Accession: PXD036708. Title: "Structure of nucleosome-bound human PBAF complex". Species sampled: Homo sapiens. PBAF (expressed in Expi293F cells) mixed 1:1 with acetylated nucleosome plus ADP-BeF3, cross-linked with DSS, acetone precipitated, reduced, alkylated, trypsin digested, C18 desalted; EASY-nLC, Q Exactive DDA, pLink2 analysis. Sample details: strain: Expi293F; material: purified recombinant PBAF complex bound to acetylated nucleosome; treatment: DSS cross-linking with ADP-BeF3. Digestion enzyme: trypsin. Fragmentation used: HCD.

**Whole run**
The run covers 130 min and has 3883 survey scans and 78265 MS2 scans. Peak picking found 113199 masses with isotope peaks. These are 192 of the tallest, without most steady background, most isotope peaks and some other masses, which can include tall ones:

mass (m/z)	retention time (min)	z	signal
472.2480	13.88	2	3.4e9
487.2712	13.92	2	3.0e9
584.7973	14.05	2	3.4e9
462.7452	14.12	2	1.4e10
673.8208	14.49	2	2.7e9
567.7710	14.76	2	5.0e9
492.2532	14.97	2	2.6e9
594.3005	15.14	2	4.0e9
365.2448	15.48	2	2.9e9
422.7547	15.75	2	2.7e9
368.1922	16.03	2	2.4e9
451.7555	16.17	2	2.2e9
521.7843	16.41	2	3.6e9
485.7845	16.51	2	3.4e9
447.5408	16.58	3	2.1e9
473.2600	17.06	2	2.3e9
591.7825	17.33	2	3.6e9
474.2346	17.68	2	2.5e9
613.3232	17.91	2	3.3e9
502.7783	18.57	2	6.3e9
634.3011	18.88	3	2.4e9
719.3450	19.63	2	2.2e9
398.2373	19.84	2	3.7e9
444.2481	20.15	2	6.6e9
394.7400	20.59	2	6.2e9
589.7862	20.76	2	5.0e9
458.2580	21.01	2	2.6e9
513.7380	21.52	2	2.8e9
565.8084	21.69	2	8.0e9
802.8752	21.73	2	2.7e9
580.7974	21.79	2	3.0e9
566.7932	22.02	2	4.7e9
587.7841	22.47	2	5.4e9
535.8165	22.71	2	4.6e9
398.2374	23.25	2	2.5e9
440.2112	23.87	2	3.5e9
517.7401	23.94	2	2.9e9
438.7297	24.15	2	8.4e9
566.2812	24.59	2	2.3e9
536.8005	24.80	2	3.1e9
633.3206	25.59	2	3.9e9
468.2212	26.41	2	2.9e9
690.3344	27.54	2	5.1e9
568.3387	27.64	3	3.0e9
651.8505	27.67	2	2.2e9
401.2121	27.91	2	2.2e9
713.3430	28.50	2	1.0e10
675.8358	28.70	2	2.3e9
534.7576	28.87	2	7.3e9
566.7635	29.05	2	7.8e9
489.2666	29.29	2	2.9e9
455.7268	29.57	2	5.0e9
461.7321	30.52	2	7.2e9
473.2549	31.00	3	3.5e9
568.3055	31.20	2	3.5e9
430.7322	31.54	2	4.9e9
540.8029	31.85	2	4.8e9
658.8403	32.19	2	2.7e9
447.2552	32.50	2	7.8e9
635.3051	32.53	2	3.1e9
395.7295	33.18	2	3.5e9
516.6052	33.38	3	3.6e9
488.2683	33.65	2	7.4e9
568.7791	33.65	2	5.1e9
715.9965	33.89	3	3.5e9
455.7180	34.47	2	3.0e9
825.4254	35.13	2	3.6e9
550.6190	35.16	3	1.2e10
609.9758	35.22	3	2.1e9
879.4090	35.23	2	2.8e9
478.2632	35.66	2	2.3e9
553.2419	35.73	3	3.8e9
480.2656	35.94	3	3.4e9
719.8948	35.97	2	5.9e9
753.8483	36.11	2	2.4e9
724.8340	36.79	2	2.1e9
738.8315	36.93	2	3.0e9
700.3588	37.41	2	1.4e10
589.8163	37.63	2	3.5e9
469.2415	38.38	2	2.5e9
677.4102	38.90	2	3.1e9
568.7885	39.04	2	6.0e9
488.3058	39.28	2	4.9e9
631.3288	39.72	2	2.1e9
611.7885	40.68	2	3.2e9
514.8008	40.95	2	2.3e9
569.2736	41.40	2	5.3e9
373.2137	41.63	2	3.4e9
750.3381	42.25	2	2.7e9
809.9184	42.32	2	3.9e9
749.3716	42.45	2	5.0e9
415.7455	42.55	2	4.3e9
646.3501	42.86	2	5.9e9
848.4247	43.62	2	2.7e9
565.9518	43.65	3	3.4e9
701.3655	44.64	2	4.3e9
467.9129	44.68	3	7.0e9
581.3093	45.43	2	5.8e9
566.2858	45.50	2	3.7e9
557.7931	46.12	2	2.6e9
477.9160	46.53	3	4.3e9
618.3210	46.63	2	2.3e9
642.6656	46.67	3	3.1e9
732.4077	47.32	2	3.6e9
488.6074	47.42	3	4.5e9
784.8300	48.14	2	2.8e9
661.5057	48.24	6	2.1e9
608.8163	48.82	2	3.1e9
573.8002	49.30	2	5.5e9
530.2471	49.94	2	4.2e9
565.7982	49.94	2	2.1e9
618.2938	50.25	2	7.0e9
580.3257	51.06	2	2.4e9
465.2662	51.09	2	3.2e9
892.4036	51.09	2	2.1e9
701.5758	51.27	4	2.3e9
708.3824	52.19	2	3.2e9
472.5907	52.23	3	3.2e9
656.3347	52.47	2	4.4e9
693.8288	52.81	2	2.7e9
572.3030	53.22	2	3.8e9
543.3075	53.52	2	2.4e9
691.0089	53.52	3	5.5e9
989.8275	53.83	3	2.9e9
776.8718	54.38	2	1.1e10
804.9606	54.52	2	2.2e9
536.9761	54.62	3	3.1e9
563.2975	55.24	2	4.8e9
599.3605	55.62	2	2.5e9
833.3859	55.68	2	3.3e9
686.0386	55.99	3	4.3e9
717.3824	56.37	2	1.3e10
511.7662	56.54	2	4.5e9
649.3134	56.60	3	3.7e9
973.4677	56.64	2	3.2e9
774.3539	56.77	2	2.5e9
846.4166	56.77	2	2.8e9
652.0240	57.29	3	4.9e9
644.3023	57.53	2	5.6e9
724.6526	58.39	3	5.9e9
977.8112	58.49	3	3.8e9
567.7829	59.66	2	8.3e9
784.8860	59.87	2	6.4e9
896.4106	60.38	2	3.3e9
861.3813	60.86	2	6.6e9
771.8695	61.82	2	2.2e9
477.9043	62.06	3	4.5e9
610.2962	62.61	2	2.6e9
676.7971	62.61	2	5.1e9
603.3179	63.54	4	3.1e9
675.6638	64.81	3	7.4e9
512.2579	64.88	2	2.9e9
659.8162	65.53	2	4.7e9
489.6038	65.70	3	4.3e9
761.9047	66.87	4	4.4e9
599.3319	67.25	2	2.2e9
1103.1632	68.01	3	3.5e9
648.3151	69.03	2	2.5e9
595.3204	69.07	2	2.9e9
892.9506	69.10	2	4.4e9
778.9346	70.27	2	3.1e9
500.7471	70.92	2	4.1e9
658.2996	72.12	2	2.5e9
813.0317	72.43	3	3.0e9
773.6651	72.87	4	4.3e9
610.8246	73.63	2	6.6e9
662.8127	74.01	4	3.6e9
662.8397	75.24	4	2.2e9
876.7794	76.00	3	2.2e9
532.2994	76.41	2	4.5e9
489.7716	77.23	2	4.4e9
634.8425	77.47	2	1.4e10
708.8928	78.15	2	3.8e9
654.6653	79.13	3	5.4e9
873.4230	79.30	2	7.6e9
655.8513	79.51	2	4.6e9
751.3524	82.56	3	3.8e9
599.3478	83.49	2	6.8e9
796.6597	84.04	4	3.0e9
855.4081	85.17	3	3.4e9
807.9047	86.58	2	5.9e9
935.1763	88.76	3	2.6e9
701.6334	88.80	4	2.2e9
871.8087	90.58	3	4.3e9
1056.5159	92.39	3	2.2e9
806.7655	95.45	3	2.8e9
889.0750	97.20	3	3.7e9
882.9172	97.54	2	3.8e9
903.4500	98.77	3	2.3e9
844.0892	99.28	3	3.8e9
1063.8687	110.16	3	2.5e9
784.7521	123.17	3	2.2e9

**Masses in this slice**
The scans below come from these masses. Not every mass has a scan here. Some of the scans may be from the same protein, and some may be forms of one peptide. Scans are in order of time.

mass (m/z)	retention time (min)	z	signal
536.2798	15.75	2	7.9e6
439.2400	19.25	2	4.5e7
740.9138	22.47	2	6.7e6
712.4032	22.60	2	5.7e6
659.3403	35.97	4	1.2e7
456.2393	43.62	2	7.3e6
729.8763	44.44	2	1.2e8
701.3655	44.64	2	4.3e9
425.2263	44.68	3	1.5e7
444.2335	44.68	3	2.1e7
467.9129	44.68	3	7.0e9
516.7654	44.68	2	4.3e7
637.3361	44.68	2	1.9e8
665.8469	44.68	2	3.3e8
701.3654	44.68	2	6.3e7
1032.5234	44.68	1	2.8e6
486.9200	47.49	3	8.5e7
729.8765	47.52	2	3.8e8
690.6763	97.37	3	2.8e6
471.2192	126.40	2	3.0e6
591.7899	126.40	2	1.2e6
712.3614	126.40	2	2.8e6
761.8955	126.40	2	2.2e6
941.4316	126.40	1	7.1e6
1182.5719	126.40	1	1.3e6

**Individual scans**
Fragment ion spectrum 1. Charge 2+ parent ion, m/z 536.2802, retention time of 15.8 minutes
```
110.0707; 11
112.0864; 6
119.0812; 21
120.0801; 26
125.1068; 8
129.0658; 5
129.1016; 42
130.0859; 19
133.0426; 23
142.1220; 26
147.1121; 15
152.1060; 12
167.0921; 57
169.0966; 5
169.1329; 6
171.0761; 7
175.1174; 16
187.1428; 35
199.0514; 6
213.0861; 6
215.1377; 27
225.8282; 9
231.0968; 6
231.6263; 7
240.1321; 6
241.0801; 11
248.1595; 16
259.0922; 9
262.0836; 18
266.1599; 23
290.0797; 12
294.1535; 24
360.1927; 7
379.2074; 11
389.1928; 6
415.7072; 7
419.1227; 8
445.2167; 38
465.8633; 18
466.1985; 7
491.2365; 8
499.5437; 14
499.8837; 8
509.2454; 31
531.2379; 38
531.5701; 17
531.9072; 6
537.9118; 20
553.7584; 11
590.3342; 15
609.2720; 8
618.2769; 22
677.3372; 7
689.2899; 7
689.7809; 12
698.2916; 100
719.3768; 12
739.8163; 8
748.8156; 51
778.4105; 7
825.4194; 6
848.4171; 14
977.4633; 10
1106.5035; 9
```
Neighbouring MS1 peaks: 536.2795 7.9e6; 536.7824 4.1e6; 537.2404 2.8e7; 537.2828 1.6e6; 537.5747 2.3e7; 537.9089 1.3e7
Hits:
- (cam)-HVTNPAFTK [tentative]
- H(cam)VTNPAFTK [doubtful]
Localization is not certain.
Protein: SWI/SNF complex subunit SMARCC1 (SMARCC1, Q92922), if the peptide is right
Explained peaks, assuming the first: 167.0921 [a1], 129.1016 [y1-H2O], 509.2454 [b4], 120.0801 [imm(F)], 294.1535 [b2], 266.1599 [a2], 130.0859 [y1-NH3], 248.1595 [y2], 147.1121 [y1], 110.0707 [imm(H)], 491.2365 [b4-H2O], 677.3372 [b6], 778.4105 [y7]

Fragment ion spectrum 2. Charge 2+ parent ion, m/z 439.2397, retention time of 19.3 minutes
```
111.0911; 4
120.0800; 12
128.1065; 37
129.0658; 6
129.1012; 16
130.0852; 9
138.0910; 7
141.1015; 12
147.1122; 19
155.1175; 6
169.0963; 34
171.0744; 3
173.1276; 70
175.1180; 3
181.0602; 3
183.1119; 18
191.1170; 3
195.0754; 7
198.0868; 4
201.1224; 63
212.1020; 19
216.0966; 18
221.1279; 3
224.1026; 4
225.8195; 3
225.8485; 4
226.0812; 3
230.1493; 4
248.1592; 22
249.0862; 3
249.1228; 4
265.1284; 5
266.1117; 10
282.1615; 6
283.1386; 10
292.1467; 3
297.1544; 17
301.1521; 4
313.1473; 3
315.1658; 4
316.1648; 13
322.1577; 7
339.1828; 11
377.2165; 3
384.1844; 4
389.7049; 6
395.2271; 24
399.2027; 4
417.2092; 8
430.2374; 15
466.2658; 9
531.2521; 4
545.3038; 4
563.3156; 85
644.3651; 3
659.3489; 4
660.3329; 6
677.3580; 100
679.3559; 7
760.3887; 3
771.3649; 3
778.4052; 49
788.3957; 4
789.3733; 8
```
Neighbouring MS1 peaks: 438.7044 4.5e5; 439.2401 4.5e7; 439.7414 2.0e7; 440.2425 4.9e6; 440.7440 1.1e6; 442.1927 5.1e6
Hits:
- VTNPAFTK [confident]
Protein: SWI/SNF complex subunit SMARCC1 (SMARCC1, Q92922)
Explained peaks: 677.3580 [y6], 563.3156 [y5], 173.1276 [a2], 201.1224 [b2], 778.4052 [y7], 169.0963 [PA internal], 395.2271 [y3], 248.1592 [y2], 212.1020 [NP internal], 147.1122 [y1], 183.1119 [b2-H2O], 216.0966 [TN internal], 297.1544 [b3-H2O], 129.1012 [y1-H2O], 430.2374 [prec-H2O(2+)], 316.1648 [PAF internal], 141.1015 [PA-CO internal], 120.0800 [imm(F)], 339.1828 [y6(2+)], 283.1386 [NPA internal], 130.0852 [y1-NH3], 466.2658 [y4], 417.2092 [PAFT internal], 389.7049 [y7(2+)], 282.1615 [y5(2+)], 660.3329 [y6-NH3], 230.1493 [y2-H2O], 198.0868 [TN-H2O internal], 659.3489 [y6-H2O], 315.1658 [b3], 249.1228 [FT internal], 545.3038 [y5-H2O], 384.1844 [TNPA internal], 377.2165 [y3-H2O], 221.1279 [FT-CO internal], 313.1473 [TNP internal], 760.3887 [y7-H2O]

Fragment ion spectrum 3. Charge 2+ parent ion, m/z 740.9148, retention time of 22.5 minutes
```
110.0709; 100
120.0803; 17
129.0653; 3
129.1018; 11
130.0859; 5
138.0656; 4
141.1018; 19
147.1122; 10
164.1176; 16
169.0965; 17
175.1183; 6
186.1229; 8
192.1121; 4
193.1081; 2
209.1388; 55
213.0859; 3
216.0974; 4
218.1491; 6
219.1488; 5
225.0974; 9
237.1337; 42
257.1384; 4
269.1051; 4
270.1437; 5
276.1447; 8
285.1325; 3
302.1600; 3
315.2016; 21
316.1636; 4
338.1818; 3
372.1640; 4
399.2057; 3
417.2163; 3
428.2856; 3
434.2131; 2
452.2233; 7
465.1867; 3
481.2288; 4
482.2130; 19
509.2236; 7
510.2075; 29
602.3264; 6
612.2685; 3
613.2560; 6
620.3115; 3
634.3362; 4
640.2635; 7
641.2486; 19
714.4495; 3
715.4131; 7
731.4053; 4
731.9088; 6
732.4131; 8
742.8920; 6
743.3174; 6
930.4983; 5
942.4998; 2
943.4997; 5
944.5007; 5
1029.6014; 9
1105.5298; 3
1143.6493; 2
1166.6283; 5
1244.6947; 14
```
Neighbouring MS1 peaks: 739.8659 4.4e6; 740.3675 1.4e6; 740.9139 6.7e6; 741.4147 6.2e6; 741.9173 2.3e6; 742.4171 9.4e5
Hits:
- HVTNPAFTK(cam)LPAK [leaning]
Protein: SWI/SNF complex subunit SMARCC1 (SMARCC1, Q92922), if the peptide is right
Explained peaks: 110.0709 [imm(H)], 209.1388 [a2], 237.1337 [b2], 315.2016 [y3], 141.1018 [PA-CO internal], 169.0965 [PA internal], 120.0803 [imm(F)], 1244.6947 [y11], 129.1018 [y1-H2O], 147.1122 [y1], 1029.6014 [y9], 732.4131 [prec-H2O(2+)+i], 452.2233 [b4], 715.4131 [PAFTK(cam)L internal], 218.1491 [y2], 731.9088 [prec-H2O(2+)], 602.3264 [PAFTK(cam) internal], 130.0859 [y1-NH3], 1166.6283 [b10], 216.0974 [TN internal], 316.1636 [PAF internal], 338.1818 [b3], 714.4495 [y6], 428.2856 [y4], 620.3115 [b6], 1143.6493 [y10], 434.2131 [b4-H2O]

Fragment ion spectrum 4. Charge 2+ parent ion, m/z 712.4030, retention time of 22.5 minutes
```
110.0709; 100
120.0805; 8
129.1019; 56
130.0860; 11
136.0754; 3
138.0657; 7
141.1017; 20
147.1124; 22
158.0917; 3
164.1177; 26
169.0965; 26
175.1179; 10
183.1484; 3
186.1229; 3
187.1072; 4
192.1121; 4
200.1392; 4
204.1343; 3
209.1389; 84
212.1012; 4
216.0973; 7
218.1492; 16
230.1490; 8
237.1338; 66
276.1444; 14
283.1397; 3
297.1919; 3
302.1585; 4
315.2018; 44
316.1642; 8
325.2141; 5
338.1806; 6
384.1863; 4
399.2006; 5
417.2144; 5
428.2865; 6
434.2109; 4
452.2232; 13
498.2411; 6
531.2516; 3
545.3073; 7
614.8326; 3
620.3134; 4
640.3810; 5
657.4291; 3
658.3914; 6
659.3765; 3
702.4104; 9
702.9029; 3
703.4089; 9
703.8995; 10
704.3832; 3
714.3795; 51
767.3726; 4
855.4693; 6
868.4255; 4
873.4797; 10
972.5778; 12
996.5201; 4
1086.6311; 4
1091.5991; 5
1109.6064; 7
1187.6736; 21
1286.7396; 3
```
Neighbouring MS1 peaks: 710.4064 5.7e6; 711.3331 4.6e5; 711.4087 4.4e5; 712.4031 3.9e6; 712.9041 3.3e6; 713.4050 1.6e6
Hits:
- HVTNPAFTKLPAK [confident]
Protein: SWI/SNF complex subunit SMARCC1 (SMARCC1, Q92922)
Explained peaks: 110.0709 [imm(H)], 209.1389 [a2], 237.1338 [b2], 129.1019 [y1-H2O], 315.2018 [y3], 169.0965 [PA internal], 147.1124 [y1], 1187.6736 [y11], 141.1017 [PA-CO internal], 218.1492 [y2], 452.2232 [b4], 972.5778 [y9], 130.0860 [y1-NH3], 230.1490 [TK internal], 316.1642 [PAF internal], 120.0805 [imm(F)], 545.3073 [PAFTK internal], 216.0973 [TN internal], 1109.6064 [b10], 658.3914 [PAFTKL internal], 428.2865 [y4], 338.1806 [b3], 1091.5991 [b10-H2O], 417.2144 [PAFT internal], 384.1863 [TNPA internal], 620.3134 [b6], 434.2109 [b4-H2O], 200.1392 [y2-H2O], 1086.6311 [y10], 996.5201 [b9], 767.3726 [b7], 212.1012 [NP internal], 868.4255 [b8], 297.1919 [y3-H2O], 283.1397 [NPA internal], 1286.7396 [y12], 657.4291 [y6]

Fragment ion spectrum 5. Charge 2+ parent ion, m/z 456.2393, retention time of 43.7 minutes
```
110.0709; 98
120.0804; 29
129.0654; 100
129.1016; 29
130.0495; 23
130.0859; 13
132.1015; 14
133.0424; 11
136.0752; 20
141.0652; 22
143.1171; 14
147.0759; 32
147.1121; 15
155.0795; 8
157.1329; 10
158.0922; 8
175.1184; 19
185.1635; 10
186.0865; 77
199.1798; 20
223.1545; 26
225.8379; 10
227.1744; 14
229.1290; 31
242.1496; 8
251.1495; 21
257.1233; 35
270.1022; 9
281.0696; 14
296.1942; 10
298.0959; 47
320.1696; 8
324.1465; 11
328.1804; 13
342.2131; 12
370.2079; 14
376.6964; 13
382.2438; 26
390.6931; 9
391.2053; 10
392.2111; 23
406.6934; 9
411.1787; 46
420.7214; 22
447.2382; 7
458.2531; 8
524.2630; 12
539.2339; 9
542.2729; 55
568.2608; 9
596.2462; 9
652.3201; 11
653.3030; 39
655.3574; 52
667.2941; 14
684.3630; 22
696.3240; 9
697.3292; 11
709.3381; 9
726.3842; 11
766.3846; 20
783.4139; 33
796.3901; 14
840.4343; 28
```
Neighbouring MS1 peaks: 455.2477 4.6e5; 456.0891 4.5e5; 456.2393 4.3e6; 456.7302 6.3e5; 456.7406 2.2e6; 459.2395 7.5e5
Hits:
- AGGALC(cam)HIL [confident]
Protein: SWI/SNF complex subunit SMARCC1 (SMARCC1, Q92922)
Explained peaks: 129.0654 [b2], 110.0709 [imm(H)], 186.0865 [b3], 542.2729 [y4], 655.3574 [y5], 298.0959 [C(cam)H internal], 411.1787 [LC(cam)H internal], 257.1233 [b4], 783.4139 [y7], 229.1290 [a4], 840.4343 [y8], 382.2438 [y3], 223.1545 [HI-CO internal], 392.2111 [y7(2+)], 420.7214 [y8(2+)], 251.1495 [HI internal], 227.1744 [y2-H2O], 667.2941 [b7], 370.2079 [b5], 132.1015 [y1], 328.1804 [y5(2+)], 342.2131 [a5], 524.2630 [y4-H2O], 133.0424 [imm(C(cam))], 270.1022 [C(cam)H-CO internal], 390.6931 [b8(2+)], 242.1496 [GAL internal], 158.0922 [a3], 447.2382 [prec-H2O(2+)]

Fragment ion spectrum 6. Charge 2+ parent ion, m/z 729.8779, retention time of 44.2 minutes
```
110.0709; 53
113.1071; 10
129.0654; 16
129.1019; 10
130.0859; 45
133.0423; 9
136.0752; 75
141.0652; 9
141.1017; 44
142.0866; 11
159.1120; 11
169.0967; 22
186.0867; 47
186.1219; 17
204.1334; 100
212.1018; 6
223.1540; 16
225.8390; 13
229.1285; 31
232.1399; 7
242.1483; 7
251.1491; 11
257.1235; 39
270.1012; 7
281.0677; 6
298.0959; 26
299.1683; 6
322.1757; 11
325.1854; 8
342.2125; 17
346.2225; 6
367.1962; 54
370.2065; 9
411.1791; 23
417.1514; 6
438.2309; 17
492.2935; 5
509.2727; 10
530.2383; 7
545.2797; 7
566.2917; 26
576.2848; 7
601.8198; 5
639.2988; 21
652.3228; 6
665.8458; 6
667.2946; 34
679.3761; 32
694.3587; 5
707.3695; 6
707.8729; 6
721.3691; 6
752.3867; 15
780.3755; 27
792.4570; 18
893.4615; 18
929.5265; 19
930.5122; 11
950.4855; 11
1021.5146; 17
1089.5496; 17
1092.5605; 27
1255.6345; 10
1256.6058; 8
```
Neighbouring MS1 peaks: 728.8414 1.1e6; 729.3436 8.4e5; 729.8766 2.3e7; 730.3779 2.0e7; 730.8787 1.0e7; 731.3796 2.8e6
Hits: none found

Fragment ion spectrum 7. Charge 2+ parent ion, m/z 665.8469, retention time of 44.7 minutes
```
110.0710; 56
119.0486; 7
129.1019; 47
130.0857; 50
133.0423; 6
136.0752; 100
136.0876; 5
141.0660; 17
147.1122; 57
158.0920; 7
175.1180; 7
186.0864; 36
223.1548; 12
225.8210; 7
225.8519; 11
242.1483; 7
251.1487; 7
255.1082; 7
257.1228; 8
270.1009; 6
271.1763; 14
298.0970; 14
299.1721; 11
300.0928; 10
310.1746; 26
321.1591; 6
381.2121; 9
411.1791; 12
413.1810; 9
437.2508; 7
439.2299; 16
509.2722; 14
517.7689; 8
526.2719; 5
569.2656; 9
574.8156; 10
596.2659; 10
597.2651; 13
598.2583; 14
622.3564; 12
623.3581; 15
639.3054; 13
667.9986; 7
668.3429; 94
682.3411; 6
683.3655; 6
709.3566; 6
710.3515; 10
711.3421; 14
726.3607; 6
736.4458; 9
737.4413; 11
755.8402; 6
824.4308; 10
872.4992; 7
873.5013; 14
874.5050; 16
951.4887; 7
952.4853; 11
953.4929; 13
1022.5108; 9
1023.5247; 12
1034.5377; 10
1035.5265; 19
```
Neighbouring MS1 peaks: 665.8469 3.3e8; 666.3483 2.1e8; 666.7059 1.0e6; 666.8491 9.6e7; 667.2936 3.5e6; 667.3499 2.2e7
Hits:
- GGALC(cam)HILGAAYK [confident]
Protein: SWI/SNF complex subunit SMARCC1 (SMARCC1, Q92922)
Explained peaks: 136.0752 [imm(Y)], 147.1122 [y1], 110.0710 [imm(H)], 130.0857 [y1-NH3], 129.1019 [y1-H2O], 186.0864 [b3], 310.1746 [y2], 509.2722 [y5], 271.1763 [a4], 411.1791 [LC(cam)H internal], 622.3564 [y6], 299.1721 [b4], 596.2659 [b6], 381.2121 [y3], 242.1483 [GAL internal], 158.0920 [a3], 872.4992 [y8], 709.3566 [b7], 133.0423 [imm(C(cam))]

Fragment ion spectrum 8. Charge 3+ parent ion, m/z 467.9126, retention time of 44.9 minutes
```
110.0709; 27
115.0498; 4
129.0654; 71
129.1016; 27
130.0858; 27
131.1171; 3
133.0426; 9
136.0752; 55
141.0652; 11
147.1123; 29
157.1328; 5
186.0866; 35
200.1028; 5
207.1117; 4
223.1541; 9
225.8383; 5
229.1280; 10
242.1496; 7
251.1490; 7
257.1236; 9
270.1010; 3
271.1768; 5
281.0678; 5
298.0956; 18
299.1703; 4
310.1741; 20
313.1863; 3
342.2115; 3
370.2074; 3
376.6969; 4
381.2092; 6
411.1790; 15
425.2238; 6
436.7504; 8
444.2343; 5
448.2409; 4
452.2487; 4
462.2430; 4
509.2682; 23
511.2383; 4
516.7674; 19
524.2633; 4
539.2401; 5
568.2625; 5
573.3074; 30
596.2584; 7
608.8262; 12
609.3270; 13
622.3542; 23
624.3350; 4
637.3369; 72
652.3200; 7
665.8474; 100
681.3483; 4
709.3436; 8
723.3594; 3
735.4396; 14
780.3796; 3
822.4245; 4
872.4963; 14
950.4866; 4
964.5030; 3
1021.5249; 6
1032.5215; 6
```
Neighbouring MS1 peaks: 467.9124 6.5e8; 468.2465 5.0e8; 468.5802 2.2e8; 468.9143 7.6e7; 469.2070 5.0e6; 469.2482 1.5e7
Compared with scan 7, this peptide measures about 71.04 Da heavier. The two peak together, so the shorter may have broken off the longer in the ion source. Recurring here: scan 7's y1, y2, y3, y5, y6 and y8. Shifted by that mass: scan 7's b3 to 257.1236 (b4 here), b4 to 370.2074 (b5 here), b7 to 780.3796 (b8 here).
Hits:
- AGGALC(cam)HILGAAYK [confident]
Protein: SWI/SNF complex subunit SMARCC1 (SMARCC1, Q92922)
Explained peaks: 665.8474 [y13(2+)], 637.3369 [y12(2+)], 129.0654 [b2], 136.0752 [imm(Y)], 186.0866 [b3], 573.3074 [y10(2+)], 147.1123 [y1], 129.1016 [y1-H2O], 110.0709 [imm(H)], 130.0858 [y1-NH3], 509.2682 [y5], 622.3542 [y6], 310.1741 [y2], 516.7674 [y9(2+)], 298.0956 [C(cam)H internal], 411.1790 [LC(cam)H internal], 872.4963 [y8], 735.4396 [y7], 609.3270 [y11(2+)+i], 608.8262 [y11(2+)], 229.1280 [a4], 223.1541 [HI-CO internal], 133.0426 [imm(C(cam))], 257.1236 [b4], 436.7504 [y8(2+)], 242.1496 [GAL internal], 251.1490 [HI internal], 381.2092 [y3], 1032.5215 [y9], 1021.5249 [b11], 425.2238 [y12(3+)], 444.2343 [y13(3+)], 200.1028 [GAA internal], 299.1703 [GGAL internal], 462.2430 [prec-NH3(3+)], 950.4866 [b10], 524.2633 [LC(cam)HI internal], 452.2487 [y4], 115.0498 [GG internal], 270.1010 [C(cam)H-CO internal], 313.1863 [LGAA internal], 370.2074 [b5], 342.2115 [a5], 780.3796 [b8]

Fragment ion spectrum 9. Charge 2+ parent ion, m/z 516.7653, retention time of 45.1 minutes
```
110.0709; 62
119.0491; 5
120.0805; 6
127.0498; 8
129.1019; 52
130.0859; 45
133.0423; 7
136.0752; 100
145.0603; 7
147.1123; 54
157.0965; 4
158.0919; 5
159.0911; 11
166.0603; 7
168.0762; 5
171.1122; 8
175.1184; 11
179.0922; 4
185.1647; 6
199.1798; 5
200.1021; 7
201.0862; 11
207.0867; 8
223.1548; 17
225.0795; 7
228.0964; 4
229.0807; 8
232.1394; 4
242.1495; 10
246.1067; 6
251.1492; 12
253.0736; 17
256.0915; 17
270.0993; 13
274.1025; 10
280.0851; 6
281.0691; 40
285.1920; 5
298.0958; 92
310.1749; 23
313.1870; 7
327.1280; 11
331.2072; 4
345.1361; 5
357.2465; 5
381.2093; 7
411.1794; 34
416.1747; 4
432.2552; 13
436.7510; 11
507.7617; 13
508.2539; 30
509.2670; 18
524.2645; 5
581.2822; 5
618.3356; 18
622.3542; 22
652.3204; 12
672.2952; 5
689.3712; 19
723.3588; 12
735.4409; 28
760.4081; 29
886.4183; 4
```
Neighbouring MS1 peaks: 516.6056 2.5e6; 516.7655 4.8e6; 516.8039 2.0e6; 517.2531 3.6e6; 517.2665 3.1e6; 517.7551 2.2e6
Compared with scan 7, this peptide measures about 298.16 Da lighter. The two peak together, so the shorter may have broken off the longer in the ion source. Recurring here: that scan's y1, y2, y3, y5 and y6. Shifted by that mass: that scan's b6 to 298.0958 (b2 here).
Hits:
- C(cam)HILGAAYK [confident]
Protein: SWI/SNF complex subunit SMARCC1 (SMARCC1, Q92922)
Explained peaks: 136.0752 [imm(Y)], 298.0958 [b2], 110.0709 [imm(H)], 147.1123 [y1], 129.1019 [y1-H2O], 130.0859 [y1-NH3], 411.1794 [b3], 508.2539 [prec-NH3(2+)], 735.4409 [y7], 310.1749 [y2], 622.3542 [y6], 509.2670 [y5], 223.1548 [HI-CO internal], 507.7617 [prec-H2O(2+)], 270.0993 [a2], 251.1492 [HI internal], 652.3204 [b6], 723.3588 [b7], 436.7510 [y8(2+)], 242.1495 [LGA internal], 171.1122 [LG internal], 313.1870 [LGAA internal], 133.0423 [a1], 200.1021 [GAA internal], 381.2093 [y3], 280.0851 [b2-H2O], 524.2645 [b4], 581.2822 [b5], 886.4183 [b8]

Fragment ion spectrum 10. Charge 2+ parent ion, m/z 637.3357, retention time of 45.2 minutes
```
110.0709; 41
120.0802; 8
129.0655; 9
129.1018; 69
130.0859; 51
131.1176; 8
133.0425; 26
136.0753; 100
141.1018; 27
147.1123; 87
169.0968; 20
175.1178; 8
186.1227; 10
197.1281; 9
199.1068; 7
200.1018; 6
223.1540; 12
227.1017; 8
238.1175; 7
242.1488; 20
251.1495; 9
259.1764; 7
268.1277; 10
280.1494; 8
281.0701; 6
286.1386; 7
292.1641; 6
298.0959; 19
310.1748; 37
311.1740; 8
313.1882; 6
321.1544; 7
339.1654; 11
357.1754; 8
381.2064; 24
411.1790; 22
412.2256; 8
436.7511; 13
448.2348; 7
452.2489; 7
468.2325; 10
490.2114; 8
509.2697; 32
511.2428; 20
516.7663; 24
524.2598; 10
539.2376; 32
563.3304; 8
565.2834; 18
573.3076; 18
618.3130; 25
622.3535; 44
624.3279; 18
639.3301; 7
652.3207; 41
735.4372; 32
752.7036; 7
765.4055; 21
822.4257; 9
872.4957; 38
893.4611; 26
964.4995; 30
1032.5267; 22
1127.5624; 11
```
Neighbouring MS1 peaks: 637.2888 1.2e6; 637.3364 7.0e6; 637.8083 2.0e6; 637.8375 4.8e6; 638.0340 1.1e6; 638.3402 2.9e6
Compared with scan 7, the neutral mass is about 57.02 Da lighter. The two peak together, so the shorter may have broken off the longer in the ion source. The peaks in common include scan 7's y1, y2, y5, y6 and y8. Moved by the same mass: scan 7's b3 to 129.0655 (b2 here), b4 to 242.1488 (b3 here), b6 to 539.2376 (b5 here), b7 to 652.3207 (b6 here).
Hits:
- GALC(cam)HILGAAYK [confident]
Protein: SWI/SNF complex subunit SMARCC1 (SMARCC1, Q92922)
Explained peaks: 136.0753 [imm(Y)], 147.1123 [y1], 129.1018 [y1-H2O], 130.0859 [y1-NH3], 622.3535 [y6], 652.3207 [b6], 110.0709 [imm(H)], 872.4957 [y8], 310.1748 [y2], 509.2697 [y5], 735.4372 [y7], 539.2376 [b5], 964.4995 [b10], 893.4611 [b9], 133.0425 [imm(C(cam))], 516.7663 [y9(2+)], 411.1790 [LC(cam)H internal], 1032.5267 [y9], 765.4055 [b7], 242.1488 [b3], 511.2428 [a5], 298.0959 [C(cam)H internal], 624.3279 [a6], 573.3076 [y10(2+)], 436.7511 [y8(2+)], 223.1540 [HI-CO internal], 1127.5624 [b11], 524.2598 [LC(cam)HI internal], 251.1495 [HI internal], 822.4257 [b8], 129.0655 [b2], 452.2489 [y4], 292.1641 [y2-H2O], 200.1018 [GAA internal], 313.1882 [LGAA internal]

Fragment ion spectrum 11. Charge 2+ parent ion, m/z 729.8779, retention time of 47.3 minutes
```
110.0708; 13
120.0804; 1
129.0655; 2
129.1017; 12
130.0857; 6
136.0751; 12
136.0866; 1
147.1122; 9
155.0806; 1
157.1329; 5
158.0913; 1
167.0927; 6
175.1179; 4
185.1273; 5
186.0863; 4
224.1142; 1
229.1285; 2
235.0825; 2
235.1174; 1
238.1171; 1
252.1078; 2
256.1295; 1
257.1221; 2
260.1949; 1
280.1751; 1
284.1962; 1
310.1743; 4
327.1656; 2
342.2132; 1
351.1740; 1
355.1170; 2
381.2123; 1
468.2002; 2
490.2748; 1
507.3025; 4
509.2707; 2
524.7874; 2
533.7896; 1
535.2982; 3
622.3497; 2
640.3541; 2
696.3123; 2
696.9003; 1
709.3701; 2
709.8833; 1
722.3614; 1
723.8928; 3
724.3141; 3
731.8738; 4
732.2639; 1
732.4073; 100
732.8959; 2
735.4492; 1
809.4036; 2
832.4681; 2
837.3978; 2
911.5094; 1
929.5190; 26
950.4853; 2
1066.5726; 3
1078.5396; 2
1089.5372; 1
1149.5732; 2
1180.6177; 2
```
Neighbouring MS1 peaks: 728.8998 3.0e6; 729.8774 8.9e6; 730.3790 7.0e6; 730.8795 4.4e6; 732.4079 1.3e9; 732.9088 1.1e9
Against scan 8, this peptide measures about 57.03 Da heavier. The peaks in common include scan 8's b3, b4, y1, y2, y3, y5, y6 and y7. Shifted by that mass: that scan's b8 to 837.3978, b11 to 1078.5396, y8 to 929.5190, y9 to 1089.5372.
Hits:
- AGGALC(cam)H(cam)ILGAAYK [fairly confident]
Protein: SWI/SNF complex subunit SMARCC1 (SMARCC1, Q92922)
Explained peaks: 929.5190 [y8], 110.0708 [imm(H)], 136.0751 [imm(Y)], 129.1017 [y1-H2O], 147.1122 [y1], 130.0857 [y1-NH3], 186.0863 [b3], 310.1743 [y2], 724.3141 [b7], 257.1221 [b4], 837.3978 [b8], 1078.5396 [b11], 1149.5732 [b12], 129.0655 [b2], 229.1285 [a4], 509.2707 [y5], 622.3497 [y6], 468.2002 [LC(cam)H(cam) internal], 950.4853 [b9], 809.4036 [a8], 381.2123 [y3], 1089.5372 [y9], 284.1962 [ILG internal], 158.0913 [a3], 735.4492 [y7]

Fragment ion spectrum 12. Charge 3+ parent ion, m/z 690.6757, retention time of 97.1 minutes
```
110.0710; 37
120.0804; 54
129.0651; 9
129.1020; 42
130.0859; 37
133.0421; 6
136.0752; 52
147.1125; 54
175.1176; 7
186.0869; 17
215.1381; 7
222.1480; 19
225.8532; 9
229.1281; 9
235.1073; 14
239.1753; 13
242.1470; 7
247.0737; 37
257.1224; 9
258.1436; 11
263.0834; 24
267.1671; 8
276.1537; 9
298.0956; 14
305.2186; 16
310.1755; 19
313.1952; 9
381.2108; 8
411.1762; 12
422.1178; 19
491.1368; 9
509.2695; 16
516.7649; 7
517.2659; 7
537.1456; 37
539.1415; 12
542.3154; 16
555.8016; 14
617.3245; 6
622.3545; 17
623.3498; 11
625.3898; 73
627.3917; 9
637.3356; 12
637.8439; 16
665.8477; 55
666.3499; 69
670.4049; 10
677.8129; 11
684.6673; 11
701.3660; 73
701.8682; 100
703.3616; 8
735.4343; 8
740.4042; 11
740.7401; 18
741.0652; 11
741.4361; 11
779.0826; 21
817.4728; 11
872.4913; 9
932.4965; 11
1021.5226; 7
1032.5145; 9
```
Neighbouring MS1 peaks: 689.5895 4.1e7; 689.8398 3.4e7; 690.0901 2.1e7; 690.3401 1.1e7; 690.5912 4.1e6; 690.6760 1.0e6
Relative to scan 11, the neutral mass is about 611.26 Da heavier. The peaks in common include that scan's y1, y2, y3, y5, y6 and y7.
Hits:
- FMDFKAGGALC(cam)HILGAAYK [confident]
Protein: SWI/SNF complex subunit SMARCC1 (SMARCC1, Q92922)
Explained peaks: 701.8682 [y14(2+)+i], 701.3660 [y14(2+)], 666.3499 [y13(2+)+i], 665.8477 [y13(2+)], 147.1125 [y1], 120.0804 [imm(F)], 136.0752 [imm(Y)], 129.1020 [y1-H2O], 130.0859 [y1-NH3], 110.0710 [imm(H)], 310.1755 [y2], 186.0869 [AGG internal], 622.3545 [y6], 509.2695 [y5], 637.3356 [y12(2+)], 411.1762 [LC(cam)H internal], 684.6673 [prec-H2O(3+)], 1032.5145 [y9], 257.1224 [AGGA internal], 872.4913 [y8], 735.4343 [y7], 381.2108 [y3], 517.2659 [y9(2+)+i], 516.7649 [y9(2+)], 242.1470 [GAL internal], 133.0421 [imm(C(cam))]

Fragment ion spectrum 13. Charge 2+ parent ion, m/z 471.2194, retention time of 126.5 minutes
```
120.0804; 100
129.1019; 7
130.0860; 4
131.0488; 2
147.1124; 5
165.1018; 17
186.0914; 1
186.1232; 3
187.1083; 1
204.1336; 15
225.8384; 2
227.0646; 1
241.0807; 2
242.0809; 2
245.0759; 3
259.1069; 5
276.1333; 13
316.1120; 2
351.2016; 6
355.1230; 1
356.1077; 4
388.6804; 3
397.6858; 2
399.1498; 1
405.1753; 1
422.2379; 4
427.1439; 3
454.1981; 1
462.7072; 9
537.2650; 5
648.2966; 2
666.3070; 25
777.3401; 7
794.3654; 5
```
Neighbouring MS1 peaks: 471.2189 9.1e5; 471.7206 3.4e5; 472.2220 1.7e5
Hits:
- FQEDAFGK [confident]
Protein: SWI/SNF complex subunit SMARCC1 (SMARCC1, Q92922)
Explained peaks: 120.0804 [imm(F)], 666.3070 [y6], 204.1336 [y2], 276.1333 [b2], 462.7072 [prec-NH3(2+)], 129.1019 [y1-H2O], 777.3401 [y7-NH3], 351.2016 [y3], 537.2650 [y5], 147.1124 [y1], 259.1069 [b2-NH3], 794.3654 [y7], 422.2379 [y4], 130.0860 [y1-NH3], 186.1232 [y2-H2O], 388.6804 [y7-H2O(2+)], 245.0759 [ED internal], 316.1120 [EDA internal], 648.2966 [y6-H2O], 397.6858 [y7(2+)], 227.0646 [ED-H2O internal], 405.1753 [b3], 187.1083 [y2-NH3]

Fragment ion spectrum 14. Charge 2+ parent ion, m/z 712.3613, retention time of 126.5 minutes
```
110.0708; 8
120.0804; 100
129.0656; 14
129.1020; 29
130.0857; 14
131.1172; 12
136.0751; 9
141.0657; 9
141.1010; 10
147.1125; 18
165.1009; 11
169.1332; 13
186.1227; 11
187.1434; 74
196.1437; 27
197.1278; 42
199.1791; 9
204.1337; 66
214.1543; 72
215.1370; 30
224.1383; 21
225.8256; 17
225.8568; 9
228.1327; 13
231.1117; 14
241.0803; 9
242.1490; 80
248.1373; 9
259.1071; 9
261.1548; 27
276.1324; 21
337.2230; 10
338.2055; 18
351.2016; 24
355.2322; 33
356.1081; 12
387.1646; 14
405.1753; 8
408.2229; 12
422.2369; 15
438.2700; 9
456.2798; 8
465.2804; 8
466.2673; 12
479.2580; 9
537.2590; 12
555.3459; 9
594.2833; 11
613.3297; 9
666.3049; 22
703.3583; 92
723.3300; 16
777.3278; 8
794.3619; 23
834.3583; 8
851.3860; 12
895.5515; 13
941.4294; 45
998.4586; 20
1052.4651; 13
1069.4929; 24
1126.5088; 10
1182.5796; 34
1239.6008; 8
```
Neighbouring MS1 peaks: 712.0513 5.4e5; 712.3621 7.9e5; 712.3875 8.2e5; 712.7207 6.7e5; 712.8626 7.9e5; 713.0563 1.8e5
Relative to scan 13, the neutral mass is about 482.28 Da heavier. The two peak together, so the shorter may have broken off the longer in the ion source. The peaks in common include scan 13's y1, y2, y3, y4, y5, y6 and y7.
Hits:
- QLLQFQEDAFGK [confident]
Protein: SWI/SNF complex subunit SMARCC1 (SMARCC1, Q92922)
Explained peaks: 120.0804 [imm(F)], 703.3583 [prec-H2O(2+)], 242.1490 [b2], 214.1543 [a2], 204.1337 [y2], 941.4294 [y8], 1182.5796 [y10], 355.2322 [b3], 129.1020 [y1-H2O], 1069.4929 [y9], 351.2016 [y3], 794.3619 [y7], 666.3049 [y6], 276.1324 [QF internal], 224.1383 [b2-H2O], 147.1125 [y1], 338.2055 [b3-NH3], 422.2369 [y4], 130.0857 [y1-NH3], 387.1646 [FQE-H2O internal], 1052.4651 [y9-NH3], 466.2673 [b4-NH3], 537.2590 [y5], 186.1227 [y2-H2O], 337.2230 [b3-H2O], 248.1373 [QF-CO internal], 613.3297 [b5-NH3], 465.2804 [b4-H2O], 777.3278 [y7-NH3], 405.1753 [FQE internal]

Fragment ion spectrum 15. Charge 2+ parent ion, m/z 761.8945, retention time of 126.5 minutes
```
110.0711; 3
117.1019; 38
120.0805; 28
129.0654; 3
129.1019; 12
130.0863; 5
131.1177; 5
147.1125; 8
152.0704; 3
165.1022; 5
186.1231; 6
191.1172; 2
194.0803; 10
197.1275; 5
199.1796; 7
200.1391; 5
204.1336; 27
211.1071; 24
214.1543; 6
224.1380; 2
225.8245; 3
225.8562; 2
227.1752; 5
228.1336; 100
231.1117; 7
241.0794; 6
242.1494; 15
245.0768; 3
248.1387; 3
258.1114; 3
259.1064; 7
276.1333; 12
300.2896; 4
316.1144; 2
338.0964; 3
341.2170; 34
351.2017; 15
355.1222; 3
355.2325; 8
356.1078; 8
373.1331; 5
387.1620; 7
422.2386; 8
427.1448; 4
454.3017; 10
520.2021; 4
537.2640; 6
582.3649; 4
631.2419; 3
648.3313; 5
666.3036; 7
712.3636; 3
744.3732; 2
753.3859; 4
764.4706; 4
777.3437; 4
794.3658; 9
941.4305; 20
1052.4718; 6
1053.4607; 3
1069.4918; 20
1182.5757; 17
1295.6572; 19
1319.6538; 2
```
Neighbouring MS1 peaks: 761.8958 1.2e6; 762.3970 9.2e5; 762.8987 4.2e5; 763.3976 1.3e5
Relative to scan 14, this peptide measures about 99.07 Da heavier. The two peak together, so the shorter may have broken off the longer in the ion source. The peaks in common include scan 14's y3, y4, y5, y6, y7, y8, y9 and y10. Moved by the same mass: that scan's b2 to 341.2170 (b3 here), b3 to 454.3017 (b4 here).
Hits:
- VQLLQFQEDAFGK [confident]
Protein: SWI/SNF complex subunit SMARCC1 (SMARCC1, Q92922)
Explained peaks: 228.1336 [b2], 341.2170 [b3], 120.0805 [imm(F)], 204.1336 [y2], 211.1071 [b2-NH3], 941.4305 [y8], 1069.4918 [y9], 1295.6572 [y11], 1182.5757 [y10], 351.2017 [y3], 242.1494 [QL internal], 276.1333 [QF internal], 129.1019 [y1-H2O], 454.3017 [b4], 794.3658 [y7], 147.1125 [y1], 355.2325 [QLL internal], 422.2386 [y4], 666.3036 [y6], 199.1796 [LL-CO internal], 1052.4718 [y9-NH3], 537.2640 [y5], 186.1231 [y2-H2O], 214.1543 [QL-CO internal], 130.0863 [y1-NH3], 200.1391 [a2], 373.1331 [QED internal], 227.1752 [LL internal], 648.3313 [y11(2+)], 582.3649 [b5], 753.3859 [prec-NH3(2+)], 777.3437 [y7-NH3], 520.2021 [FQED internal], 248.1387 [QF-CO internal], 712.3636 [y12(2+)], 355.1222 [QED-H2O internal], 245.0768 [ED internal], 1319.6538 [b11], 316.1144 [EDA internal]

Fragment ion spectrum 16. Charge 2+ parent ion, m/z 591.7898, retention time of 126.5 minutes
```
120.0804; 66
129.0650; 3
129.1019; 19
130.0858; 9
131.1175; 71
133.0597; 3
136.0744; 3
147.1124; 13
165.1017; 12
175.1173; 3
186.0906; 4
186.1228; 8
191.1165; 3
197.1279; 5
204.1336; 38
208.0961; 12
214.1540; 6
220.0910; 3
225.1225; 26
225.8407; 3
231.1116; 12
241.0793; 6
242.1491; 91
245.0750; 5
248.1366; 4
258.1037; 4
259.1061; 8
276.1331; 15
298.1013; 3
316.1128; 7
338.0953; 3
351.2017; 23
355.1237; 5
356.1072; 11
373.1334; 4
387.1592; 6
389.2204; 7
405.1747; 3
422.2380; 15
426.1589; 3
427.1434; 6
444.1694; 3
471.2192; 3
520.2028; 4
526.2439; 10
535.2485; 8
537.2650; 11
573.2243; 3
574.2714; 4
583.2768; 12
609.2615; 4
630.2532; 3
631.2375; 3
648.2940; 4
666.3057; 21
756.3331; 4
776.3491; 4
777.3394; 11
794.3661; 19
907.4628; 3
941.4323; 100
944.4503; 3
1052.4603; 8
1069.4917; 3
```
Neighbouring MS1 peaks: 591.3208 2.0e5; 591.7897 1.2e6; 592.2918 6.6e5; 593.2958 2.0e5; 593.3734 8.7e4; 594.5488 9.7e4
Against scan 13, the neutral mass is about 241.14 Da heavier. The two peak together, so the shorter may have broken off the longer in the ion source. Recurring here: that scan's y1, y2, y3, y4, y5, y6 and y7.
Hits:
- LQFQEDAFGK [confident]
Protein: SWI/SNF complex subunit SMARCC1 (SMARCC1, Q92922)
Explained peaks: 941.4323 [y8], 242.1491 [b2], 120.0804 [imm(F)], 204.1336 [y2], 225.1225 [b2-NH3], 351.2017 [y3], 666.3057 [y6], 129.1019 [y1-H2O], 794.3661 [y7], 422.2380 [y4], 276.1331 [QF internal], 147.1124 [y1], 583.2768 [prec-NH3(2+)], 537.2650 [y5], 777.3394 [y7-NH3], 526.2439 [y9-H2O(2+)], 130.0858 [y1-NH3], 535.2485 [y9(2+)], 1052.4603 [y9-NH3], 186.1228 [y2-H2O], 389.2204 [b3], 316.1128 [EDA internal], 214.1540 [a2], 355.1237 [QED-H2O internal], 245.0750 [ED internal], 373.1334 [QED internal], 520.2028 [FQED internal], 248.1366 [QF-CO internal], 648.2940 [y6-H2O], 776.3491 [y7-H2O], 471.2192 [y8(2+)], 405.1747 [FQE internal], 1069.4917 [y9], 298.1013 [EDA-H2O internal], 444.1694 [QEDA internal]

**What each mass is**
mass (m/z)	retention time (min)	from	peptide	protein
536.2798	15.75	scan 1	(cam)-HVTNPAFTK (only a guess)	SMARCC1, if the peptide is right
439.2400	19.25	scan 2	VTNPAFTK	SMARCC1
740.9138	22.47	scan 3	HVTNPAFTK(cam)LPAK (uncertain)	SMARCC1, if the peptide is right
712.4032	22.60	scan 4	HVTNPAFTKLPAK	SMARCC1
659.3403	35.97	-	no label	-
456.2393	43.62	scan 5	AGGALC(cam)HIL	SMARCC1
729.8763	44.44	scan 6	no label	-
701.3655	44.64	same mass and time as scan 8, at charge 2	AGGALC(cam)HILGAAYK	SMARCC1
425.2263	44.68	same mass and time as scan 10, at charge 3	GALC(cam)HILGAAYK	SMARCC1
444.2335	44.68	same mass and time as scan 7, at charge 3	GGALC(cam)HILGAAYK	SMARCC1
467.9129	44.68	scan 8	AGGALC(cam)HILGAAYK	SMARCC1
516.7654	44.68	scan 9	C(cam)HILGAAYK	SMARCC1
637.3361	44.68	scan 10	GALC(cam)HILGAAYK	SMARCC1
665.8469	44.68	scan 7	GGALC(cam)HILGAAYK	SMARCC1
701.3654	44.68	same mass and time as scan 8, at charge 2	AGGALC(cam)HILGAAYK	SMARCC1
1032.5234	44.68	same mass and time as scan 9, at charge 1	C(cam)HILGAAYK	SMARCC1
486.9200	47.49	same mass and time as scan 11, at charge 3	AGGALC(cam)H(cam)ILGAAYK	SMARCC1
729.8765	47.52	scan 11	AGGALC(cam)H(cam)ILGAAYK	SMARCC1
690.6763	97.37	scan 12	FMDFKAGGALC(cam)HILGAAYK	SMARCC1
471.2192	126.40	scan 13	FQEDAFGK	SMARCC1
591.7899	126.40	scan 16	LQFQEDAFGK	SMARCC1
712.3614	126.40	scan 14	QLLQFQEDAFGK	SMARCC1
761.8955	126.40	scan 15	VQLLQFQEDAFGK	SMARCC1
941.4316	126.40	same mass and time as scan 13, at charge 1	FQEDAFGK	SMARCC1
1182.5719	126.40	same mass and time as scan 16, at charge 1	LQFQEDAFGK	SMARCC1

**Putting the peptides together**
- Scans 2, 4, 5, 7, 8, 9, 10, 11, 12, 13, 14, 15 and 16: 12 peptides of SWI/SNF complex subunit SMARCC1 (SMARCC1, Q92922). These scans cover residues 82-107 and 109-127 of its 1105 residues. Scans 1 and 3 may belong here too.